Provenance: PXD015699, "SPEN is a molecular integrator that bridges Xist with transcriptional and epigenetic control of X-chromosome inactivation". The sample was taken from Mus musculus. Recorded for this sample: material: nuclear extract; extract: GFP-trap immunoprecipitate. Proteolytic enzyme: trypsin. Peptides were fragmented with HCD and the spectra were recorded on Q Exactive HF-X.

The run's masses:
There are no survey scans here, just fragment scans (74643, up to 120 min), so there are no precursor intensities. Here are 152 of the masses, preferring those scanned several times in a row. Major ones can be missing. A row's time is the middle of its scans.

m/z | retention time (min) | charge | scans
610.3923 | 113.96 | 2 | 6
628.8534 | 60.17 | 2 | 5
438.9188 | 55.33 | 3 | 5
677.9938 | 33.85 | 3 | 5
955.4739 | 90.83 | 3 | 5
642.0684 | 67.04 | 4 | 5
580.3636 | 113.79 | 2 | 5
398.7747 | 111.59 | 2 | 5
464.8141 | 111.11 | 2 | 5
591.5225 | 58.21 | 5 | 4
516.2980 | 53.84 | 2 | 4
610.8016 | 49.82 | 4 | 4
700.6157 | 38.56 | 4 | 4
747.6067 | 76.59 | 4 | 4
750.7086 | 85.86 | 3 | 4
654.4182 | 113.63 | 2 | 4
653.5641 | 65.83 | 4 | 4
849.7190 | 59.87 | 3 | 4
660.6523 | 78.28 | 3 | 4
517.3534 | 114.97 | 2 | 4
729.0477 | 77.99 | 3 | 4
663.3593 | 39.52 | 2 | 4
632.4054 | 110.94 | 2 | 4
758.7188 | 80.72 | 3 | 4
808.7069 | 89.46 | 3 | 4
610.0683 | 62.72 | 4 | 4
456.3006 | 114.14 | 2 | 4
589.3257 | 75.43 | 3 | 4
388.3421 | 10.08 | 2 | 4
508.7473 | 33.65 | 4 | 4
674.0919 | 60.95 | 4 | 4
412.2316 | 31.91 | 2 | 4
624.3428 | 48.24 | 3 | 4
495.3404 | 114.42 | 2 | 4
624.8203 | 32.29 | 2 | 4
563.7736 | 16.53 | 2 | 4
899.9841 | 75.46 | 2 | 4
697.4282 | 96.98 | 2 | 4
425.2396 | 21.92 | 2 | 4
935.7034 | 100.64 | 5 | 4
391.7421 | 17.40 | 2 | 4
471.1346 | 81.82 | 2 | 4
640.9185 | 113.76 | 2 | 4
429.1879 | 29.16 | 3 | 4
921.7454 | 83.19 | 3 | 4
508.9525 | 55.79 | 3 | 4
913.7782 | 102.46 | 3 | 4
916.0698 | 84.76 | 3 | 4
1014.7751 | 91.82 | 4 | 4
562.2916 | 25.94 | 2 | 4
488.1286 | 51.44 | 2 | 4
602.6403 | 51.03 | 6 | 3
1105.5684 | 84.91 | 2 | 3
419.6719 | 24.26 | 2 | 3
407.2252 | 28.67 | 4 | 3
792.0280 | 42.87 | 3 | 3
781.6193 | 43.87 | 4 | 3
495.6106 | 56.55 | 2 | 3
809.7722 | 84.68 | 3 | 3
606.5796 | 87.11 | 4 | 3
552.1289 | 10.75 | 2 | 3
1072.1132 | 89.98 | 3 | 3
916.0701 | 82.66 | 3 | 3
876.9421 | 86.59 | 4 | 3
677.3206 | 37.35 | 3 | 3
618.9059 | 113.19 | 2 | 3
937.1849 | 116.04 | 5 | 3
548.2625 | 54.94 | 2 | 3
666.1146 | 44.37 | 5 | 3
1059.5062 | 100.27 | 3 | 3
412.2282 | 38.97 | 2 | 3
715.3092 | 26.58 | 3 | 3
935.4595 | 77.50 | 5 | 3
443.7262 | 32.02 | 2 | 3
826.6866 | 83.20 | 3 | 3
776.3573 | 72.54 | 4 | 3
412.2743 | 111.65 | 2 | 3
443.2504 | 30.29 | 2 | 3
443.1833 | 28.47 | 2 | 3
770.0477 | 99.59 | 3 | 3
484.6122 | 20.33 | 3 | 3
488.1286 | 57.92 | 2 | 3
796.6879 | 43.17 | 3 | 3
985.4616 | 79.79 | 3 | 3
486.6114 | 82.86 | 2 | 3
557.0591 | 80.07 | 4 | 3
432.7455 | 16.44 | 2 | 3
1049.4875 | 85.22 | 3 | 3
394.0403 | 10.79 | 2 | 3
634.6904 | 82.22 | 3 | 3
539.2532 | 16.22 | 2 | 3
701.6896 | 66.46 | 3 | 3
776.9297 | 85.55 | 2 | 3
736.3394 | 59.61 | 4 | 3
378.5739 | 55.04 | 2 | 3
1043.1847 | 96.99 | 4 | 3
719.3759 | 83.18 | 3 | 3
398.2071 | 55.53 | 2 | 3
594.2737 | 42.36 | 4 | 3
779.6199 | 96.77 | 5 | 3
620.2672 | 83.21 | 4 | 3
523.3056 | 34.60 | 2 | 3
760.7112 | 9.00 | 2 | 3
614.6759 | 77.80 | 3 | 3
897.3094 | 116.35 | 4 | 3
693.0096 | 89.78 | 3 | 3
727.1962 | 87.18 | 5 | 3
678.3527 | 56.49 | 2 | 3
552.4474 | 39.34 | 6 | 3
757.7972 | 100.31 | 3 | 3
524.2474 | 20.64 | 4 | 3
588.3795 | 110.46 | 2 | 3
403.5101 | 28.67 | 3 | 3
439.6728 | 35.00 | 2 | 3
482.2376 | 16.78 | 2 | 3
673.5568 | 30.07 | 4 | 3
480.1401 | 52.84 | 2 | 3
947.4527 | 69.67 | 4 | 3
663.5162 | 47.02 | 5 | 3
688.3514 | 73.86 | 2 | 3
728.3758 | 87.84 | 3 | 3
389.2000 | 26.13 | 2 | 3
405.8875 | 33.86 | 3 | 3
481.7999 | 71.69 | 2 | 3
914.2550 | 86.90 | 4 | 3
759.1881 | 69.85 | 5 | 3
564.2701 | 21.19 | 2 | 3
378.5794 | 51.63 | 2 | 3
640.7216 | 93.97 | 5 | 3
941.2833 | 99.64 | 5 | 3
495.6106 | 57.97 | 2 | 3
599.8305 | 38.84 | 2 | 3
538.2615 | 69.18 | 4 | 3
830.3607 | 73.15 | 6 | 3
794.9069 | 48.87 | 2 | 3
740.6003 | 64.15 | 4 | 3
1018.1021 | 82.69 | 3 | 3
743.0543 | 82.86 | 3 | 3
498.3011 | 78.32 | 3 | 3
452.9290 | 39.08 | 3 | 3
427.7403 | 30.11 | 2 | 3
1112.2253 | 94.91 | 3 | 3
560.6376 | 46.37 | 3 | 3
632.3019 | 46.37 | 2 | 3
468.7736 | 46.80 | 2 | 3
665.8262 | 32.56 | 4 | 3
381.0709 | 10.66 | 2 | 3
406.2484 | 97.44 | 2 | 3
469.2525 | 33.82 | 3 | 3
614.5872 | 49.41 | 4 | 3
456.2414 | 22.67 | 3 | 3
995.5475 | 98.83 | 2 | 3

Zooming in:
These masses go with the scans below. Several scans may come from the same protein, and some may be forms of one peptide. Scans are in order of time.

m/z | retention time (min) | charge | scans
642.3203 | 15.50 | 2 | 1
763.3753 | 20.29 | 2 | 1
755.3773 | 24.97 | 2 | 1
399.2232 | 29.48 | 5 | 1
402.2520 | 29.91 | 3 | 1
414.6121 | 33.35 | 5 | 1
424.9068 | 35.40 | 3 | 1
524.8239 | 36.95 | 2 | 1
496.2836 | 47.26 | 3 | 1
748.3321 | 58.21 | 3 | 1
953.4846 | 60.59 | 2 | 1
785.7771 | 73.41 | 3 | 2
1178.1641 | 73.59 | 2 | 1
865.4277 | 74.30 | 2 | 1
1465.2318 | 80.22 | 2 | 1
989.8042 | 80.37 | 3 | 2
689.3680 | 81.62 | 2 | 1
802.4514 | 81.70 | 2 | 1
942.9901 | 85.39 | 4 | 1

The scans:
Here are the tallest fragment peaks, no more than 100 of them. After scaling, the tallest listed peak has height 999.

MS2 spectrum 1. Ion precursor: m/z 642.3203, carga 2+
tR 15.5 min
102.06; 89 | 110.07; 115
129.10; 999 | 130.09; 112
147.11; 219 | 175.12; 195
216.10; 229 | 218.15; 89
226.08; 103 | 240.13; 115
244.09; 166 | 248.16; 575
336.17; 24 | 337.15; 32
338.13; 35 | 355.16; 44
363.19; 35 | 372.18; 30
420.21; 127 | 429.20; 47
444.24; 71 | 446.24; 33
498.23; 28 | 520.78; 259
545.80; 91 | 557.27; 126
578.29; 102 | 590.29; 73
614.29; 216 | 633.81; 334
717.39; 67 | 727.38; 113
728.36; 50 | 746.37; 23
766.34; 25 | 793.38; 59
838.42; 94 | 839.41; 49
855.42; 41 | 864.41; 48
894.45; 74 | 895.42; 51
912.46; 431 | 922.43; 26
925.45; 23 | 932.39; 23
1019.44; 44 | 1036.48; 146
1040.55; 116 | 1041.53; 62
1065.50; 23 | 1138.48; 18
Peaks accounted for: 147.11: y1 +K, 248.16: y2 +T, 363.19: y3 +D, 420.21: y4 +G, 614.29: y6 +GH, 912.46: y9 +GQL, 1040.55: y10 +K, 520.78: y10(2+), 244.09: b2 +NE, 557.27: b5 +KGQ, 727.38: b7 +LG, 1036.48: b10 +HGD, 129.10: y1-H2O, 130.09: y1-NH3, 894.45: y9-H2O, 895.42: y9-NH3, 226.08: b2-H2O, 355.16: b3-NH3, 216.10: a2, 633.81: parent-NH3(2+), 102.06: imm. E, 110.07: imm. H
Interpretation: NEKGQLGHGDTK (high, 99%)
From: Protein RCC2 (Rcc2, Q8BK67)

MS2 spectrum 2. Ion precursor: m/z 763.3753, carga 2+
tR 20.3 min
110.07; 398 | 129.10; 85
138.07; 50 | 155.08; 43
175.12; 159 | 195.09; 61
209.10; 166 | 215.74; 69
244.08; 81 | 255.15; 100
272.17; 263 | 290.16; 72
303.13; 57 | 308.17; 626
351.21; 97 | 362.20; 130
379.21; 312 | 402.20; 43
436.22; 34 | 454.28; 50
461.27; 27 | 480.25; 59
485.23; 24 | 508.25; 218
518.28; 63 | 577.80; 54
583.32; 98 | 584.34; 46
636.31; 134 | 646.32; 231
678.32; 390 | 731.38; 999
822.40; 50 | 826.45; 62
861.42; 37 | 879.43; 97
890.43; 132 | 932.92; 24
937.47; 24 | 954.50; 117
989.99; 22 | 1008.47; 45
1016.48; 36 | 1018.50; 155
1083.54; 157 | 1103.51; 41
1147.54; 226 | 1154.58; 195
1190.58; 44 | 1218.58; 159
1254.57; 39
Peaks accounted for: 175.12: y1 +R, 272.17: y2 +P, 518.28: y4 +M[+15.9949]V, 890.43: y7 +KDE, 1018.50: y8 +Q, 1147.54: y9 +E, 1218.58: y10 +A, 678.32: y11(2+) +H, 308.17: b3 +LGH, 379.21: b4 +A, 508.25: b5 +E, 636.31: b6 +Q, 879.43: b8 +KD, 1008.47: b9 +E, 1254.57: b11 +M[+15.9949]V, 255.15: y2-NH3, 454.28: y4-CH4SO, 583.32: y5-CH4SO, 954.50: y8-CH4SO, 1083.54: y9-CH4SO, 1154.58: y10-CH4SO, 646.32: y11-CH4SO(2+), 290.16: b3-H2O, 861.42: b8-H2O, 1190.58: b11-CH4SO, 351.21: a4, 480.25: a5, 731.38: parent-CH4SO(2+), 195.09: internal GH, 209.10: internal HA, 110.07: imm. H
Interpretation: LGHAEQKDEM[+15.9949]VPR (high, 99%)
From: Protein RCC2 (Rcc2, Q8BK67)
Probably mixed in: SGNYSGHSEGISSSR (2+, m/z 762.84): 436.22: y4, 822.40: y8, 1016.48: y10, 1103.51: y11

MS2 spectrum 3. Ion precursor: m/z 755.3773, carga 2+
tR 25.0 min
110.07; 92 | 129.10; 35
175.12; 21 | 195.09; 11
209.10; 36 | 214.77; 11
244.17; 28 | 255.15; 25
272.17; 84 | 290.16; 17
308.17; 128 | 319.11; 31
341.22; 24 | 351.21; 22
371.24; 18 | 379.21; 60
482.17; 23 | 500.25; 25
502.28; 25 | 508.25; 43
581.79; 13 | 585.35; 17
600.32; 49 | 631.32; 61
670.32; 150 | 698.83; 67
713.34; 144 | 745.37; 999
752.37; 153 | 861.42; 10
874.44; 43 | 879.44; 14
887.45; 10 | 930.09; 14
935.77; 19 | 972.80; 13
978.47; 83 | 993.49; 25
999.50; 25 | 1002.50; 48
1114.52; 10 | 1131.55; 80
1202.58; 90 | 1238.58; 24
Against scan 2, this peptide measures about 16.00 Da lighter. Shared peaks include that scan's b3, b4, b5, b8, y1 and y2. Moved by the same mass: that scan's b11 to 1238.58, y4 to 502.28, y7 to 874.44, y8 to 1002.50, y9 to 1131.55.
Peaks accounted for: 175.12: y1 +R, 272.17: y2 +P, 371.24: y3 +V, 502.28: y4 +M, 631.32: y5 +E, 874.44: y7 +KD, 1002.50: y8 +Q, 1131.55: y9 +E, 1202.58: y10 +A, 670.32: y11(2+) +H, 698.83: y12(2+) +G, 308.17: b3 +LGH, 379.21: b4 +A, 508.25: b5 +E, 879.44: b8 +QKD, 1238.58: b11 +EMV, 255.15: y2-NH3, 1114.52: y9-NH3, 290.16: b3-H2O, 861.42: b8-H2O, 351.21: a4, 110.07: imm. H
Interpretation: LGHAEQKDEMVPR (high, 99%)
From: Protein RCC2 (Rcc2, Q8BK67)

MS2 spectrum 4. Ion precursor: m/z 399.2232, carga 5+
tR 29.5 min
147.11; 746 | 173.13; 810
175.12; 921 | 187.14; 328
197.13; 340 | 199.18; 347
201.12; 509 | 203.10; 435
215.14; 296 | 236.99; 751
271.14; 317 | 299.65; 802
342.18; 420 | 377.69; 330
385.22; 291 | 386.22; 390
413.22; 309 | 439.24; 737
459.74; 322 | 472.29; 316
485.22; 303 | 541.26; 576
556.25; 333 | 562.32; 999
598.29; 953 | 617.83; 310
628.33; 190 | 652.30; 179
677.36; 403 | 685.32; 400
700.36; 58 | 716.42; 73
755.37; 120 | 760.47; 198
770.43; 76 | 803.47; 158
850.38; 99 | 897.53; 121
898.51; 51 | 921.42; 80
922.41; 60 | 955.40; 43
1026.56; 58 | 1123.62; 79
Peaks accounted for: 147.11: y1 +K, 760.47: y6, 897.53: y7 +H, 1123.62: y9 +PE, 562.32: y9(2+), 677.36: y11(2+) +TE, 271.14: b4, 342.18: b5 +A, 413.22: b6 +A, 617.83: y10-H2O(2+), 385.22: a6
Interpretation: AAGAAAIITEPEHTKERVK (high, 99%)
From: Protein RCC2 (Rcc2, Q8BK67)

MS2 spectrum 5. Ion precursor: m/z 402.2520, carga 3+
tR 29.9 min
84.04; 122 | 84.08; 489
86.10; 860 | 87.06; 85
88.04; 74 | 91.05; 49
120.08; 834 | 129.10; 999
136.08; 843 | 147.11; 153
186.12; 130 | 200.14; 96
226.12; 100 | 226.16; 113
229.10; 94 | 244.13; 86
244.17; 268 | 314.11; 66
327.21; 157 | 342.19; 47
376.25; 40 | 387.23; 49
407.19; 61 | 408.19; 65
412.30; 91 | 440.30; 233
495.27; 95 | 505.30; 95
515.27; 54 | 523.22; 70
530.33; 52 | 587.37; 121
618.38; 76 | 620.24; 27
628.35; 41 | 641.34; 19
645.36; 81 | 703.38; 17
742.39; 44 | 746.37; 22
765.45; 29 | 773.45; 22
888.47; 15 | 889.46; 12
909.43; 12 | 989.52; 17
Peaks accounted for: 147.11: y1 +K, 376.25: y3 +KT, 505.30: y4 +E, 618.38: y5 +I, 765.45: y6 +F, 327.21: b3 +RVA, 440.30: b4 +I, 587.37: b5 +F, 129.10: y1-H2O, 412.30: a4, 84.04: imm. E-H2O, 84.08: imm. K-NH3, 86.10: imm. L/I
Interpretation: RVAIFIEKTK (high, 99%)
From: Protein RCC2 (Rcc2, Q8BK67)
Probably mixed in: TGKPMINLYTDKDTGKPK (5+, m/z 402.22): 244.17: y2, 515.27: b5, 628.35: b6, 645.36: y6, 742.39: b7, 773.45: y7, 888.47: y8, 989.52: y9

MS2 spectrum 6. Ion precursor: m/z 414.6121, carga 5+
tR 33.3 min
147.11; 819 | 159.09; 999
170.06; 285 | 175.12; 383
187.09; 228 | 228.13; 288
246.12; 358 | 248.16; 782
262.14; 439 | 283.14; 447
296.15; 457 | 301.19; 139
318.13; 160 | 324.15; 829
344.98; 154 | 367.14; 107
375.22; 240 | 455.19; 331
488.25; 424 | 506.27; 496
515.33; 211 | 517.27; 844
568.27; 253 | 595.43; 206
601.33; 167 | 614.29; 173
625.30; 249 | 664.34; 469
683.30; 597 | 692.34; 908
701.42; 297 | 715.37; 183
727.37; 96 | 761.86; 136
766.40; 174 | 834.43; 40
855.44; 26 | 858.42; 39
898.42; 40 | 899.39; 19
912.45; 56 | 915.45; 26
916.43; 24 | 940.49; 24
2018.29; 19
Relative to scan 1, this peptide measures about 785.40 Da heavier. Recurring here: scan 1's y1, y2, y6 and y9.
Peaks accounted for: 147.11: y1 +K, 248.16: y2 +T, 614.29: y6, 727.37: y7 +L, 855.44: y8 +Q, 912.45: y9 +G, 367.14: internal GHGD, 159.09: imm. W
Interpretation: LWSWGRNEKGQLGHGDTK (fairly high, 90%)
From: Protein RCC2 (Rcc2, Q8BK67)

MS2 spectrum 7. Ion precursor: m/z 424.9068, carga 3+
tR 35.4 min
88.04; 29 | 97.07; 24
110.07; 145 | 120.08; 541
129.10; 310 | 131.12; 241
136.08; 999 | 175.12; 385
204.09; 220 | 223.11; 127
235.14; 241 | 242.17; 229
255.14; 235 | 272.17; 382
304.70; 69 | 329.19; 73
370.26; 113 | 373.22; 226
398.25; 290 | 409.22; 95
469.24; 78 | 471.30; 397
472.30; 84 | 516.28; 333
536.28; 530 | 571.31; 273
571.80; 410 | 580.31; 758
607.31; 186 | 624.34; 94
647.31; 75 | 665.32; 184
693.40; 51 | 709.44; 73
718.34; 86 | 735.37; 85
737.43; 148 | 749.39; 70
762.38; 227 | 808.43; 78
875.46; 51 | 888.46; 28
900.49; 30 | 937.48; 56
Peaks accounted for: 175.12: y1 +R, 272.17: y2 +P, 373.22: y3 +T, 536.28: y4 +Y, 665.32: y5 +E, 762.38: y6 +P, 875.46: y7 +L, 516.28: y8(2+) +R, 580.31: y9(2+) +Q, 398.25: b3 +LQR, 304.70: b5(2+) +LP, 737.43: b6 +E, 900.49: b7 +Y, 255.14: y2-NH3, 647.31: y5-H2O, 571.31: y9-H2O(2+), 571.80: y9-NH3(2+), 370.26: a3, 709.44: a6, 136.08: imm. Y
Interpretation: LQRLPEYTPR (high, 99%)
From: Protein RCC2 (Rcc2, Q8BK67)

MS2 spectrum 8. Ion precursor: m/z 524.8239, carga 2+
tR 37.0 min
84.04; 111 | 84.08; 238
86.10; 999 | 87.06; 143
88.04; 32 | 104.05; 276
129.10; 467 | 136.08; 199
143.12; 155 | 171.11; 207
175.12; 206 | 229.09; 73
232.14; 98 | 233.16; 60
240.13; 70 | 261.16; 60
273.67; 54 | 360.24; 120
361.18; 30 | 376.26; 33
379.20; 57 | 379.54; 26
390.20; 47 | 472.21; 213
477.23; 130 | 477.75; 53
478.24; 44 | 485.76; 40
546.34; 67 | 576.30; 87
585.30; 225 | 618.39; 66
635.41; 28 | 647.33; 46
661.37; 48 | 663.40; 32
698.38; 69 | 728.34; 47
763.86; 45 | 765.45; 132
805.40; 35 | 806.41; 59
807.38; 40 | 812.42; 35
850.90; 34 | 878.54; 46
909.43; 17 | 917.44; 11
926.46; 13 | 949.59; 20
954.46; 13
Relative to scan 5, the neutral mass is about 156.10 Da lighter. Recurring here: that scan's y3, y5 and y6. Shifted by that mass: scan 5's b3 to 171.11 (b2 here).
Peaks accounted for: 376.26: y3 +KTK, 618.39: y5 +IE, 765.45: y6 +F, 878.54: y7 +I, 171.11: b2 +VA, 129.10: y1-H2O, 143.12: a2, 84.04: imm. E-H2O, 84.08: imm. K-NH3, 86.10: imm. L/I
Interpretation: VAIFIEKTK (high, 99%)
From: Protein RCC2 (Rcc2, Q8BK67)
Probably mixed in: READLLNNAVSNEK (3+, m/z 524.94): 390.20: y3, 472.21: b4, 477.23: y4, 576.30: y5, 585.30: b5, 698.38: b6, 812.42: b7

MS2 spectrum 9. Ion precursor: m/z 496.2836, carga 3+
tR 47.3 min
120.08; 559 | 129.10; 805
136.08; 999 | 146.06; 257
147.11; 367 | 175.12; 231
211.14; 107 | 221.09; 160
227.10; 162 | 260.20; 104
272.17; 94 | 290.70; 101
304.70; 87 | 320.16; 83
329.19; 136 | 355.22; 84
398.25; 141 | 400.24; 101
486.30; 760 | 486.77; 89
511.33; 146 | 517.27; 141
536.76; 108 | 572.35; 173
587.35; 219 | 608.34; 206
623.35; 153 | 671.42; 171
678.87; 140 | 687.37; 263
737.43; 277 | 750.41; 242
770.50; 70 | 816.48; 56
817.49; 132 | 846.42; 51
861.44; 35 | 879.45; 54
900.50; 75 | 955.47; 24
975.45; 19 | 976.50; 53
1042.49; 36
Against scan 7, this peptide measures about 214.13 Da heavier. The peaks in common include that scan's b3, b5(2+), b6 and b7. Shifted by that mass: that scan's y2 to 486.30 (y4 here), y3 to 587.35 (y5 here), y4 to 750.41 (y6 here), y5 to 879.45 (y7 here), y6 to 976.50 (y8 here).
Peaks accounted for: 486.30: y4, 587.35: y5 +T, 750.41: y6 +Y, 879.45: y7 +E, 976.50: y8 +P, 623.35: y10(2+) +RL, 687.37: y11(2+) +Q, 398.25: b3 +LQR, 511.33: b4 +L, 304.70: b5(2+) +P, 737.43: b6 +E, 900.50: b7 +Y, 861.44: y7-H2O, 678.87: y11-NH3(2+), 211.14: internal LP, 227.10: internal PE, 136.08: imm. Y
Interpretation: LQRLPEYTPRTL (high, 99%)
From: Protein RCC2 (Rcc2, Q8BK67)

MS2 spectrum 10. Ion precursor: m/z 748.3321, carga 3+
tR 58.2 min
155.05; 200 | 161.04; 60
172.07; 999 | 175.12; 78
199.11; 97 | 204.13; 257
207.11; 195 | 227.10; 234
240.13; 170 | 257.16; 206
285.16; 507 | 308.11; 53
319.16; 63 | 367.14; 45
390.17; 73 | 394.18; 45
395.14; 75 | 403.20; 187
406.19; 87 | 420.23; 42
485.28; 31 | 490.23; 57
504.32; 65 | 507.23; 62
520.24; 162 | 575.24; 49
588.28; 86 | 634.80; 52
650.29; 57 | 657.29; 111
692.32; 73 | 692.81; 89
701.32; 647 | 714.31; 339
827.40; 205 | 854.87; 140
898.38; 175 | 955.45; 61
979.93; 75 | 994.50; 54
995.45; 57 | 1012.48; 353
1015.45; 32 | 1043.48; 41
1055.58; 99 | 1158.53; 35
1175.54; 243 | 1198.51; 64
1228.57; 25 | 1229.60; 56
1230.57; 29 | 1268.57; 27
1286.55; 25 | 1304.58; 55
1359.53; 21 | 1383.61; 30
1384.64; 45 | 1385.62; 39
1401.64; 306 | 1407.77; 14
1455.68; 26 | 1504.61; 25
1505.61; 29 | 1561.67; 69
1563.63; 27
Peaks accounted for: 204.13: y2 +GK, 319.16: y3 +D, 406.19: y4 +S, 520.24: y5 +N, 657.29: y6 +H, 714.31: y7 +G, 827.40: y8 +L, 955.45: y9 +Q, 1012.48: y10 +G, 1175.54: y11 +Y, 588.28: y11(2+), 1304.58: y12 +E, 1401.64: y13 +P, 701.32: y13(2+), 1561.67: y15 +GC, 854.87: y16(2+) +F, 898.38: y17(2+) +S, 979.93: y18(2+) +Y, 172.07: b2 +GN, 285.16: b3 +L, 995.45: y10-NH3, 1158.53: y11-NH3, 692.32: y13-H2O(2+), 692.81: y13-NH3(2+), 155.05: b2-NH3, 257.16: a3, 161.04: internal GC, 199.11: internal PE-CO, 227.10: internal PE, 308.11: internal FGC, 390.17: internal PEY, 395.14: internal SFGC
Interpretation: GNLYSFGCPEYGQLGHNSDGK (high, 99%)
From: Protein RCC2 (Rcc2, Q8BK67)

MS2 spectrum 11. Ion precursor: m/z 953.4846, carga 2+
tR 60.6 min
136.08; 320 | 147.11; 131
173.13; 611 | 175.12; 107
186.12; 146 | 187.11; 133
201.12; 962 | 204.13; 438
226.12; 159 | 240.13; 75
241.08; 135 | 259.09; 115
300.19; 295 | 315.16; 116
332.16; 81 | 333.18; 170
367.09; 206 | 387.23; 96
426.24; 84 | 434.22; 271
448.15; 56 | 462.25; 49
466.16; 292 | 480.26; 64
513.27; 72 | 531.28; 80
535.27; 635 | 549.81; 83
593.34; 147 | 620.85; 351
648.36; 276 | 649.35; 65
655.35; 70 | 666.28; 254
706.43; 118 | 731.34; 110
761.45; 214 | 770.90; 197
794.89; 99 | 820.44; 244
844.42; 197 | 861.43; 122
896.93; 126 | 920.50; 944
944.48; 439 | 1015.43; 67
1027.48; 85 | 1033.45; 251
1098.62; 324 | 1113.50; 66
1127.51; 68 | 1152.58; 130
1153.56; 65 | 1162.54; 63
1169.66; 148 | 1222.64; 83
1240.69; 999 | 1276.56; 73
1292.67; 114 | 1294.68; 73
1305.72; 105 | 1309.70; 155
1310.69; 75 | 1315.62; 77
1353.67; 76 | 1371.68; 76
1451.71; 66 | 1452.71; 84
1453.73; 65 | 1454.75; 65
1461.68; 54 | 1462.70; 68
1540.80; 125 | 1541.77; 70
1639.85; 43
Peaks accounted for: 147.11: y1 +K, 204.13: y2 +G, 333.18: y3 +E, 434.22: y4 +T, 535.27: y5 +T, 648.36: y6 +I, 761.45: y7 +L, 1098.62: y10 +HSL, 549.81: y10(2+), 1169.66: y11 +A, 1240.69: y12 +A, 620.85: y12(2+), 201.12: b2 +TV, 300.19: b3 +V, 531.28: b6 +SGS, 666.28: b7 +C[+31.9898], 186.12: y2-H2O, 187.11: y2-NH3, 315.16: y3-H2O, 794.89: y16-H2O(2+), 844.42: y17-H2O(2+), 426.24: b5-H2O, 513.27: b6-H2O, 1127.51: b12-H2O, 173.13: a2, 944.48: parent-H2O(2+), 367.09: internal SGSC[+31.9898]
Interpretation: TVVSGSC[+31.9898]AAHSLLITTEGK (fairly high, 90%)
From: Protein RCC2 (Rcc2, Q8BK67)

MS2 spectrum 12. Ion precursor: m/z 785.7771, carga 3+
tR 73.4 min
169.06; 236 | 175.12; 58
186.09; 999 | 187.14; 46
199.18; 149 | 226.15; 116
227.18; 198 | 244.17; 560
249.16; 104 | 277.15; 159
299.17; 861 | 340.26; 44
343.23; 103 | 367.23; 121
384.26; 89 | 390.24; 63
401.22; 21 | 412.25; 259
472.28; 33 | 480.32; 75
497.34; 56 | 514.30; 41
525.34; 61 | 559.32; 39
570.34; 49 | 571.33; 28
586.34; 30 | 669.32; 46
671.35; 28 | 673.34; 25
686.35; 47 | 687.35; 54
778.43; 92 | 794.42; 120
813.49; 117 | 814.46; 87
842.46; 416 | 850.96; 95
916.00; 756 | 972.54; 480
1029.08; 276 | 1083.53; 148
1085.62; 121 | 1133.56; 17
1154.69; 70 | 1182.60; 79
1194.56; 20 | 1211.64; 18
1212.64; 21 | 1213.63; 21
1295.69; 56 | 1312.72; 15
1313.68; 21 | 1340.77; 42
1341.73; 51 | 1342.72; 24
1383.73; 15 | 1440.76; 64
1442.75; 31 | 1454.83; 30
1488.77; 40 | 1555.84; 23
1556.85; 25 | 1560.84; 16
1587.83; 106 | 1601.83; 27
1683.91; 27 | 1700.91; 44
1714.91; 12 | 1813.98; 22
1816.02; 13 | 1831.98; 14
Peaks accounted for: 244.17: y2 +PK, 343.23: y3 +V, 472.28: y4 +E, 813.49: y7 +GRK, 1154.69: y10 +DLI, 1340.77: y11 +W, 778.43: y13(2+) +TN, 1683.91: y15 +GA, 842.46: y15(2+), 916.00: y16(2+) +F, 972.54: y17(2+) +I, 1029.08: y18(2+) +L, 1085.62: y19(2+) +L, 186.09: b2 +GQ, 299.17: b3 +L, 412.25: b4 +L, 525.34: b5 +I, 226.15: y2-H2O, 169.06: b2-NH3, 384.26: a4, 497.34: a5, 199.18: internal LL-CO, 227.18: internal LL, 340.26: internal LLI
Interpretation: GQLLIFGATNWDLIGRKEVPK (high, 99%)
From: Protein RCC2 (Rcc2, Q8BK67)

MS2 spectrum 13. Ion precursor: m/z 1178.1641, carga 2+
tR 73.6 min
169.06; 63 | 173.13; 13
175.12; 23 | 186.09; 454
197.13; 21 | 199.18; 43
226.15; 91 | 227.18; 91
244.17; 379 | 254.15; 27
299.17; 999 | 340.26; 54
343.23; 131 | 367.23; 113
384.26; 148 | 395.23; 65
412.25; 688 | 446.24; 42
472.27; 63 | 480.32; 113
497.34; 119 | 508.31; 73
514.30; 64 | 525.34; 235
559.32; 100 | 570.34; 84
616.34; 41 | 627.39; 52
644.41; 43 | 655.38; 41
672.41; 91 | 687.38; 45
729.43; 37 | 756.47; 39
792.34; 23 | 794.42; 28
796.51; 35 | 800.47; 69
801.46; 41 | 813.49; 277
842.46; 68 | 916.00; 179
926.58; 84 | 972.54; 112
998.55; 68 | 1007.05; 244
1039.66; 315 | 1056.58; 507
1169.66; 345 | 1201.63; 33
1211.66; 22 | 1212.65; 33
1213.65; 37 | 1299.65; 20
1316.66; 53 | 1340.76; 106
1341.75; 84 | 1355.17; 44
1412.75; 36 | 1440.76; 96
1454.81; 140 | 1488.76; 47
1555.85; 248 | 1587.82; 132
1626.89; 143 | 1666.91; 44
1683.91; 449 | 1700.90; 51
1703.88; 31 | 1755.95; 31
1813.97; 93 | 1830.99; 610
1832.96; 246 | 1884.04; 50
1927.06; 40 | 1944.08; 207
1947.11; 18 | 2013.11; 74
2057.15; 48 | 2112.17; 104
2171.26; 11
The same neutral mass as scan 12, in a different charge state and at about the same time. Shared peaks include that scan's y3, y4, y7, y11, y15, y15(2+), y16(2+) and y17(2+).
Peaks accounted for: 244.17: y2 +PK, 343.23: y3 +V, 472.27: y4 +E, 756.47: y6 +RK, 813.49: y7 +G, 926.58: y8 +I, 1039.66: y9 +L, 1340.76: y11 +WD, 1454.81: y12 +N, 1555.85: y13 +T, 1626.89: y14 +A, 1683.91: y15 +G, 842.46: y15(2+), 1830.99: y16 +F, 916.00: y16(2+), 1944.08: y17 +I, 972.54: y17(2+), 2057.15: y18 +L, 186.09: b2 +GQ, 299.17: b3 +L, 412.25: b4 +L, 525.34: b5 +I, 672.41: b6 +F, 729.43: b7 +G, 800.47: b8 +A, 1201.63: b11 +TNW, 1316.66: b12 +D, 1755.95: b16, 1884.04: b17 +K, 1007.05: b18(2+) +E, 2112.17: b19 +V, 1056.58: b19(2+), 226.15: y2-H2O, 169.06: b2-NH3, 395.23: b4-NH3, 508.31: b5-NH3, 655.38: b6-NH3, 384.26: a4, 497.34: a5, 644.41: a6, 197.13: internal VP, 199.18: internal LL-CO, 227.18: internal LL, 340.26: internal LLI
Interpretation: GQLLIFGATNWDLIGRKEVPK (high, 99%)
From: Protein RCC2 (Rcc2, Q8BK67)

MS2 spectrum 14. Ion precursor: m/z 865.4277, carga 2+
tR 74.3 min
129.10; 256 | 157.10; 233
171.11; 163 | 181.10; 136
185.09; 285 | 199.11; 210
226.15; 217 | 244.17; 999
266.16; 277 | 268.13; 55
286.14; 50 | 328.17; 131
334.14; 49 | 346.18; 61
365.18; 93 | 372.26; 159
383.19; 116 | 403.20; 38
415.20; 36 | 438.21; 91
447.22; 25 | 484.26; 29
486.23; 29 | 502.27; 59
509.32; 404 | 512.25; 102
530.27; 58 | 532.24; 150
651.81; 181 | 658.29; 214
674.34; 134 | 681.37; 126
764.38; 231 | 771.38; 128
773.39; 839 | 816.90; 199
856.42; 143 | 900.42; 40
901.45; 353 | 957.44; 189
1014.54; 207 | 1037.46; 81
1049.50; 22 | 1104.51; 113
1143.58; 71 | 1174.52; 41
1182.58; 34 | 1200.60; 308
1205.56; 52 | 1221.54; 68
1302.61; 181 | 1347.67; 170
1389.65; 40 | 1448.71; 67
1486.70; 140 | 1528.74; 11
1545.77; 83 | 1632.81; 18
Peaks accounted for: 244.17: y2 +PK, 372.26: y3 +K, 509.32: y4 +H, 681.37: y6 +GD, 901.45: y8 +GY, 1014.54: y9 +L, 1143.58: y10 +E, 1200.60: y11 +G, 1347.67: y12 +F, 674.34: y12(2+), 1448.71: y13 +T, 1545.77: y14 +P, 773.39: y14(2+), 1632.81: y15 +S, 816.90: y15(2+), 185.09: b2 +PS, 383.19: b4 +PT, 1049.50: b10, 1221.54: b12 +GD, 1486.70: b14 +HK, 129.10: y1-H2O, 226.15: y2-H2O, 1182.58: y11-H2O, 1528.74: y14-NH3, 764.38: y14-H2O(2+), 365.18: b4-H2O, 512.25: b5-H2O, 157.10: a2, 856.42: parent-H2O(2+), 171.11: internal LG, 181.10: internal PT-H2O, 199.11: internal PT, 266.16: internal HK, 268.13: internal SPT-H2O, 286.14: internal SPT, 328.17: internal PTF-H2O, 334.14: internal FGE, 346.18: internal PTF, 403.20: internal PTFG, 438.21: internal GDHK, 447.22: internal FGEL, 532.24: internal PTFGE
Interpretation: PSPTFGELGYGDHKPK (high, 99%)
From: Protein RCC2 (Rcc2, Q8BK67)

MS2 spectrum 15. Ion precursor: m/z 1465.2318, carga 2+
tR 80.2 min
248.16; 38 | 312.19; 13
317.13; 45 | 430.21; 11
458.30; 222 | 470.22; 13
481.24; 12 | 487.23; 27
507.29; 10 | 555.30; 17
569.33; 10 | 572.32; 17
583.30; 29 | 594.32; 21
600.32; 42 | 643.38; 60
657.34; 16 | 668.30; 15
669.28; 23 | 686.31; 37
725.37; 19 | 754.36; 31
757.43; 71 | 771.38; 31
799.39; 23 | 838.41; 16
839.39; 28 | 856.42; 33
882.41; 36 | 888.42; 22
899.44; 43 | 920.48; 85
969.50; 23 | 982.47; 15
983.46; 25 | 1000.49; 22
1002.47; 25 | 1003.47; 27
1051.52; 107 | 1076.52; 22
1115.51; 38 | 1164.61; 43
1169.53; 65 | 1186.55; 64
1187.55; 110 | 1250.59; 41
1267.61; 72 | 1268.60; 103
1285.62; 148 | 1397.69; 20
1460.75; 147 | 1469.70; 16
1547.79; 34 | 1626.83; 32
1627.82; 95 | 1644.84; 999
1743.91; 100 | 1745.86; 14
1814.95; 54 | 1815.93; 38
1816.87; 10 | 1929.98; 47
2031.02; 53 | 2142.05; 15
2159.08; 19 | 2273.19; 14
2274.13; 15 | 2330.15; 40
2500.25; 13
Peaks accounted for: 248.16: y2 +TK, 458.30: y4 +PI, 643.38: y6 +GQ, 920.48: y8 +YN, 1051.52: y9 +M, 1164.61: y10 +I, 1460.75: y13 +PAQ, 1547.79: y14 +S, 1644.84: y15 +P, 1743.91: y16 +V, 1814.95: y17 +A, 1929.98: y18 +D, 2031.02: y19 +T, 2159.08: y20 +Q, 2330.15: y22 +GN, 2500.25: y24 +GL, 317.13: b3 +MGQ, 430.21: b4 +L, 487.23: b5 +G, 600.32: b6 +L, 657.34: b7 +G, 771.38: b8 +N, 899.44: b9 +Q, 1000.49: b10 +T, 1115.51: b11 +D, 1186.55: b12 +A, 1285.62: b13 +V, 1469.70: b15 +PS, 569.33: y5-NH3, 1626.83: y15-H2O, 1627.82: y15-NH3, 2142.05: y20-NH3, 583.30: b6-NH3, 754.36: b8-NH3, 882.41: b9-NH3, 982.47: b10-H2O, 983.46: b10-NH3, 1169.53: b12-NH3, 1267.61: b13-H2O, 1268.60: b13-NH3, 572.32: a6, 312.19: internal PIT, 481.24: internal PSPAQ, 594.32: internal PSPAQI
Interpretation: MGQLGLGNQTDAVPSPAQIMYNGQPITK (high, 99%)
From: Protein RCC2 (Rcc2, Q8BK67)

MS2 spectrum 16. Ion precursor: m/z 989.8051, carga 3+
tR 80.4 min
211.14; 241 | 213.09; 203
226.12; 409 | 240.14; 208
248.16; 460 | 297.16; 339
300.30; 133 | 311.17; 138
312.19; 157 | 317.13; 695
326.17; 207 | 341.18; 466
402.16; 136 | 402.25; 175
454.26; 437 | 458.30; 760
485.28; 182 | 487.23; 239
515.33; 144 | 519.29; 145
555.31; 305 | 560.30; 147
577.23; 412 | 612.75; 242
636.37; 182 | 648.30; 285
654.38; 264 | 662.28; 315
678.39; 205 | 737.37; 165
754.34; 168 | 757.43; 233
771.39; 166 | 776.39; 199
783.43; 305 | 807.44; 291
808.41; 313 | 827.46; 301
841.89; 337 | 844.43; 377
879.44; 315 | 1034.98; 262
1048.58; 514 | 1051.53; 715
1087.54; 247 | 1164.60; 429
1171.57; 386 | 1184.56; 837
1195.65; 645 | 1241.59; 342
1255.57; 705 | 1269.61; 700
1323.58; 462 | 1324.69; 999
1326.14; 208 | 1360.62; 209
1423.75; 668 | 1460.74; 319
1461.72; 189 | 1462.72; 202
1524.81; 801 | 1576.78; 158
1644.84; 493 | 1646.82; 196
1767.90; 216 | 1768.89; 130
Peaks accounted for: 248.16: y2 +TK, 458.30: y4 +PI, 757.43: y7 +NGQ, 1051.53: y9 +MY, 1164.60: y10 +I, 1460.74: y13 +PAQ, 1644.84: y15 +PS, 1034.98: y19(2+), 1184.56: y22(2+) +GNQ, 1269.61: y24(2+) +GL, 1326.14: y25(2+) +L, 317.13: b3 +MGQ, 487.23: b5 +LG, 771.39: b8 +LGN, 1323.58: b13, 754.34: b8-NH3, 297.16: internal PAQ, 312.19: internal PIT
Interpretation: MGQLGLGNQTDAVPSPAQIMYNGQPITK plus a calcium ion in place of two protons (+37.947 Da), site not determined (low, 40%)
From: Protein RCC2 (Rcc2, Q8BK67), if the peptide is right

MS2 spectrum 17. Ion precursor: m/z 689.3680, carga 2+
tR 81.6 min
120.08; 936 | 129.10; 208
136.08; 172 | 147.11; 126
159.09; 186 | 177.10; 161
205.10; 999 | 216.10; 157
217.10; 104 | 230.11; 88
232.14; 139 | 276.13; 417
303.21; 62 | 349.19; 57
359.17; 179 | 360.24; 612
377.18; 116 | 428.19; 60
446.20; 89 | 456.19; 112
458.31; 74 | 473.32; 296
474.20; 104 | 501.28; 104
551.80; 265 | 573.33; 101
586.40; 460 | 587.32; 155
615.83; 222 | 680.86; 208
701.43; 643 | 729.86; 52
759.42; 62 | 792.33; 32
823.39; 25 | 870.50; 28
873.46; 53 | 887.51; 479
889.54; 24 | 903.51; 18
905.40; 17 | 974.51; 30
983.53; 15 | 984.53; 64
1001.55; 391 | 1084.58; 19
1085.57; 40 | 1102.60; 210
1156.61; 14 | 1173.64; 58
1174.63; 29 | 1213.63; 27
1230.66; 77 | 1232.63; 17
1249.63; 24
Peaks accounted for: 147.11: y1 +K, 303.21: y2 +R, 360.24: y3 +G, 473.32: y4 +I, 586.40: y5 +L, 701.43: y6 +D, 887.51: y7 +W, 1001.55: y8 +N, 501.28: y8(2+), 1102.60: y9 +T, 551.80: y9(2+), 1173.64: y10 +A, 587.32: y10(2+), 1230.66: y11 +G, 615.83: y11(2+), 205.10: b2 +FG, 276.13: b3 +A, 377.18: b4 +T, 792.33: b7 +NWD, 129.10: y1-H2O, 984.53: y8-NH3, 1085.57: y9-NH3, 1156.61: y10-NH3, 359.17: b4-H2O, 474.20: b5-NH3, 177.10: a2, 349.19: a4, 680.86: parent-NH3(2+), 216.10: internal TN, 230.11: internal GAT, 120.08: imm. F, 159.09: imm. W
Interpretation: FGATNWDLIGRK (high, 99%)
From: Protein RCC2 (Rcc2, Q8BK67)

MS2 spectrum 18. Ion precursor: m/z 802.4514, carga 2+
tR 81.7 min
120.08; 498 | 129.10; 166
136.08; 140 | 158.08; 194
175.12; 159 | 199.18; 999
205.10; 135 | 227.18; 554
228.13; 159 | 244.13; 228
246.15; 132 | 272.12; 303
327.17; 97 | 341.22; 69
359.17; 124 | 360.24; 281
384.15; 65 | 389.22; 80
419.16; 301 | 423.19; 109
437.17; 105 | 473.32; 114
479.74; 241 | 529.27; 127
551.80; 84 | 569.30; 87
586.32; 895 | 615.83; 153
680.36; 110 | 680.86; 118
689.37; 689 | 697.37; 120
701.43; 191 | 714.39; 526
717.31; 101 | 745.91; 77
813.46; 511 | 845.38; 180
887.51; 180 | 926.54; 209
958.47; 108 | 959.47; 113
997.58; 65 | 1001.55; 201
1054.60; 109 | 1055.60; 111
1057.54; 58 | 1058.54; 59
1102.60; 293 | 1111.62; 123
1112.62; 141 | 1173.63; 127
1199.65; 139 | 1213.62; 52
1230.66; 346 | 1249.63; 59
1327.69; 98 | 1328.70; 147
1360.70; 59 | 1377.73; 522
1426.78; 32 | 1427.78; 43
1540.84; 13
Relative to scan 17, the neutral mass is about 226.17 Da heavier. Recurring here: that scan's y6, y7, y8, y9, y9(2+), y10, y11 and y11(2+).
Peaks accounted for: 360.24: y3 +GRK, 473.32: y4 +I, 701.43: y6 +DL, 887.51: y7 +W, 1001.55: y8 +N, 1102.60: y9 +T, 551.80: y9(2+), 1173.63: y10 +A, 1230.66: y11 +G, 615.83: y11(2+), 1377.73: y12 +F, 689.37: y12(2+), 745.91: y13(2+) +I, 227.18: b2 +LI, 129.10: y1-H2O, 1213.62: y11-NH3, 1360.70: y12-NH3, 680.36: y12-H2O(2+), 680.86: y12-NH3(2+), 199.18: a2, 205.10: internal FG, 389.22: internal IFGA, 120.08: imm. F
Interpretation: LIFGATNWDLIGRK (high, 99%)
From: Protein RCC2 (Rcc2, Q8BK67)

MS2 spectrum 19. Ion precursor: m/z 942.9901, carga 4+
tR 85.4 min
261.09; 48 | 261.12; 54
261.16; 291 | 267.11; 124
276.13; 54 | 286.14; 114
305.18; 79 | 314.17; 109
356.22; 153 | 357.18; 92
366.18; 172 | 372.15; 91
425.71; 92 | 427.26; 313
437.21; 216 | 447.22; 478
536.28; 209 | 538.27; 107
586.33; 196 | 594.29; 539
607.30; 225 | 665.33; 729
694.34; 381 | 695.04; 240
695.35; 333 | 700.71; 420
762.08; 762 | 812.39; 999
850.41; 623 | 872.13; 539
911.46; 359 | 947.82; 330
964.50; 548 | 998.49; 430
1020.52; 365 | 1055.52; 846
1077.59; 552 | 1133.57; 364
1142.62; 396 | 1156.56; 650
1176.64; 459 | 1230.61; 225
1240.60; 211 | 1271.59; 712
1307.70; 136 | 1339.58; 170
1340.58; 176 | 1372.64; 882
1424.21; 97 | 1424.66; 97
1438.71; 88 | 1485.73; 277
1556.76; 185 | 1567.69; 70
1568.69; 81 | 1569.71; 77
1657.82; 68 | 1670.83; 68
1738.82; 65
Peaks accounted for: 261.16: y2 +NK, 447.22: y4 +GE, 594.29: y5 +F, 665.33: y6 +A, 812.39: y7 +F, 911.46: y8 +V, 998.49: y9 +S, 1055.52: y10 +G, 1156.56: y11 +T, 1271.59: y12 +D, 1372.64: y13 +T, 1485.73: y14 +L, 1556.76: y15 +A, 1240.60: y24(2+), 356.22: b3 +LIE, 427.26: b4 +A, 964.50: b9, 1077.59: b10 +I, 700.71: b20(3+), 1142.62: b22(2+) +LA, 762.08: b22(3+), 267.11: internal HE, 276.13: internal AFG, 314.17: internal IEA
Interpretation: LIEALSHEAIVLAACGRNHTLALTDTGSVFAFGENK (high, 99%)
From: Protein RCC2 (Rcc2, Q8BK67)

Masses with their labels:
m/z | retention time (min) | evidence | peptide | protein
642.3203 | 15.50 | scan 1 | NEKGQLGHGDTK | Rcc2
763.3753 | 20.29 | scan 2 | LGHAEQKDEM[+15.9949]VPR | Rcc2
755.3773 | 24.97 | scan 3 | LGHAEQKDEMVPR | Rcc2
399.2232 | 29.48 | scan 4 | AAGAAAIITEPEHTKERVK | Rcc2
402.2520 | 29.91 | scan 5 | RVAIFIEKTK | Rcc2
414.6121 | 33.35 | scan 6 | LWSWGRNEKGQLGHGDTK | Rcc2
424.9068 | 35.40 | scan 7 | LQRLPEYTPR | Rcc2
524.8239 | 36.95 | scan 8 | VAIFIEKTK | Rcc2
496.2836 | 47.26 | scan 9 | LQRLPEYTPRTL | Rcc2
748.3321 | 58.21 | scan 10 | GNLYSFGCPEYGQLGHNSDGK | Rcc2
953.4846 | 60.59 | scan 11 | TVVSGSC[+31.9898]AAHSLLITTEGK | Rcc2
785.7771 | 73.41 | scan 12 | GQLLIFGATNWDLIGRKEVPK | Rcc2
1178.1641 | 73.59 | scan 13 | GQLLIFGATNWDLIGRKEVPK | Rcc2
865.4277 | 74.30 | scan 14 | PSPTFGELGYGDHKPK | Rcc2
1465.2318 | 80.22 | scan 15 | MGQLGLGNQTDAVPSPAQIMYNGQPITK | Rcc2
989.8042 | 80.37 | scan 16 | MGQLGLGNQTDAVPSPAQIMYNGQPITK plus a calcium ion in place of two protons (+37.947 Da), site not determined (only a guess) | Rcc2, if the peptide is right
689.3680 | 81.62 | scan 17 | FGATNWDLIGRK | Rcc2
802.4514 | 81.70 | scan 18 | LIFGATNWDLIGRK | Rcc2
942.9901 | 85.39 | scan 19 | LIEALSHEAIVLAACGRNHTLALTDTGSVFAFGENK | Rcc2

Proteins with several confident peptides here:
- Scans 1, 2, 3, 4, 5, 6, 7, 8, 9, 10, 11, 12, 13, 14, 15, 17, 18 and 19: 16 peptides of Protein RCC2 (Rcc2, Q8BK67). These scans cover residues 76-94, 102-122, 150-186, 193-256, 271-291, 309-318, 360-372, 453-468 and 509-520 of its 520 residues. Scan 16 may belong here too.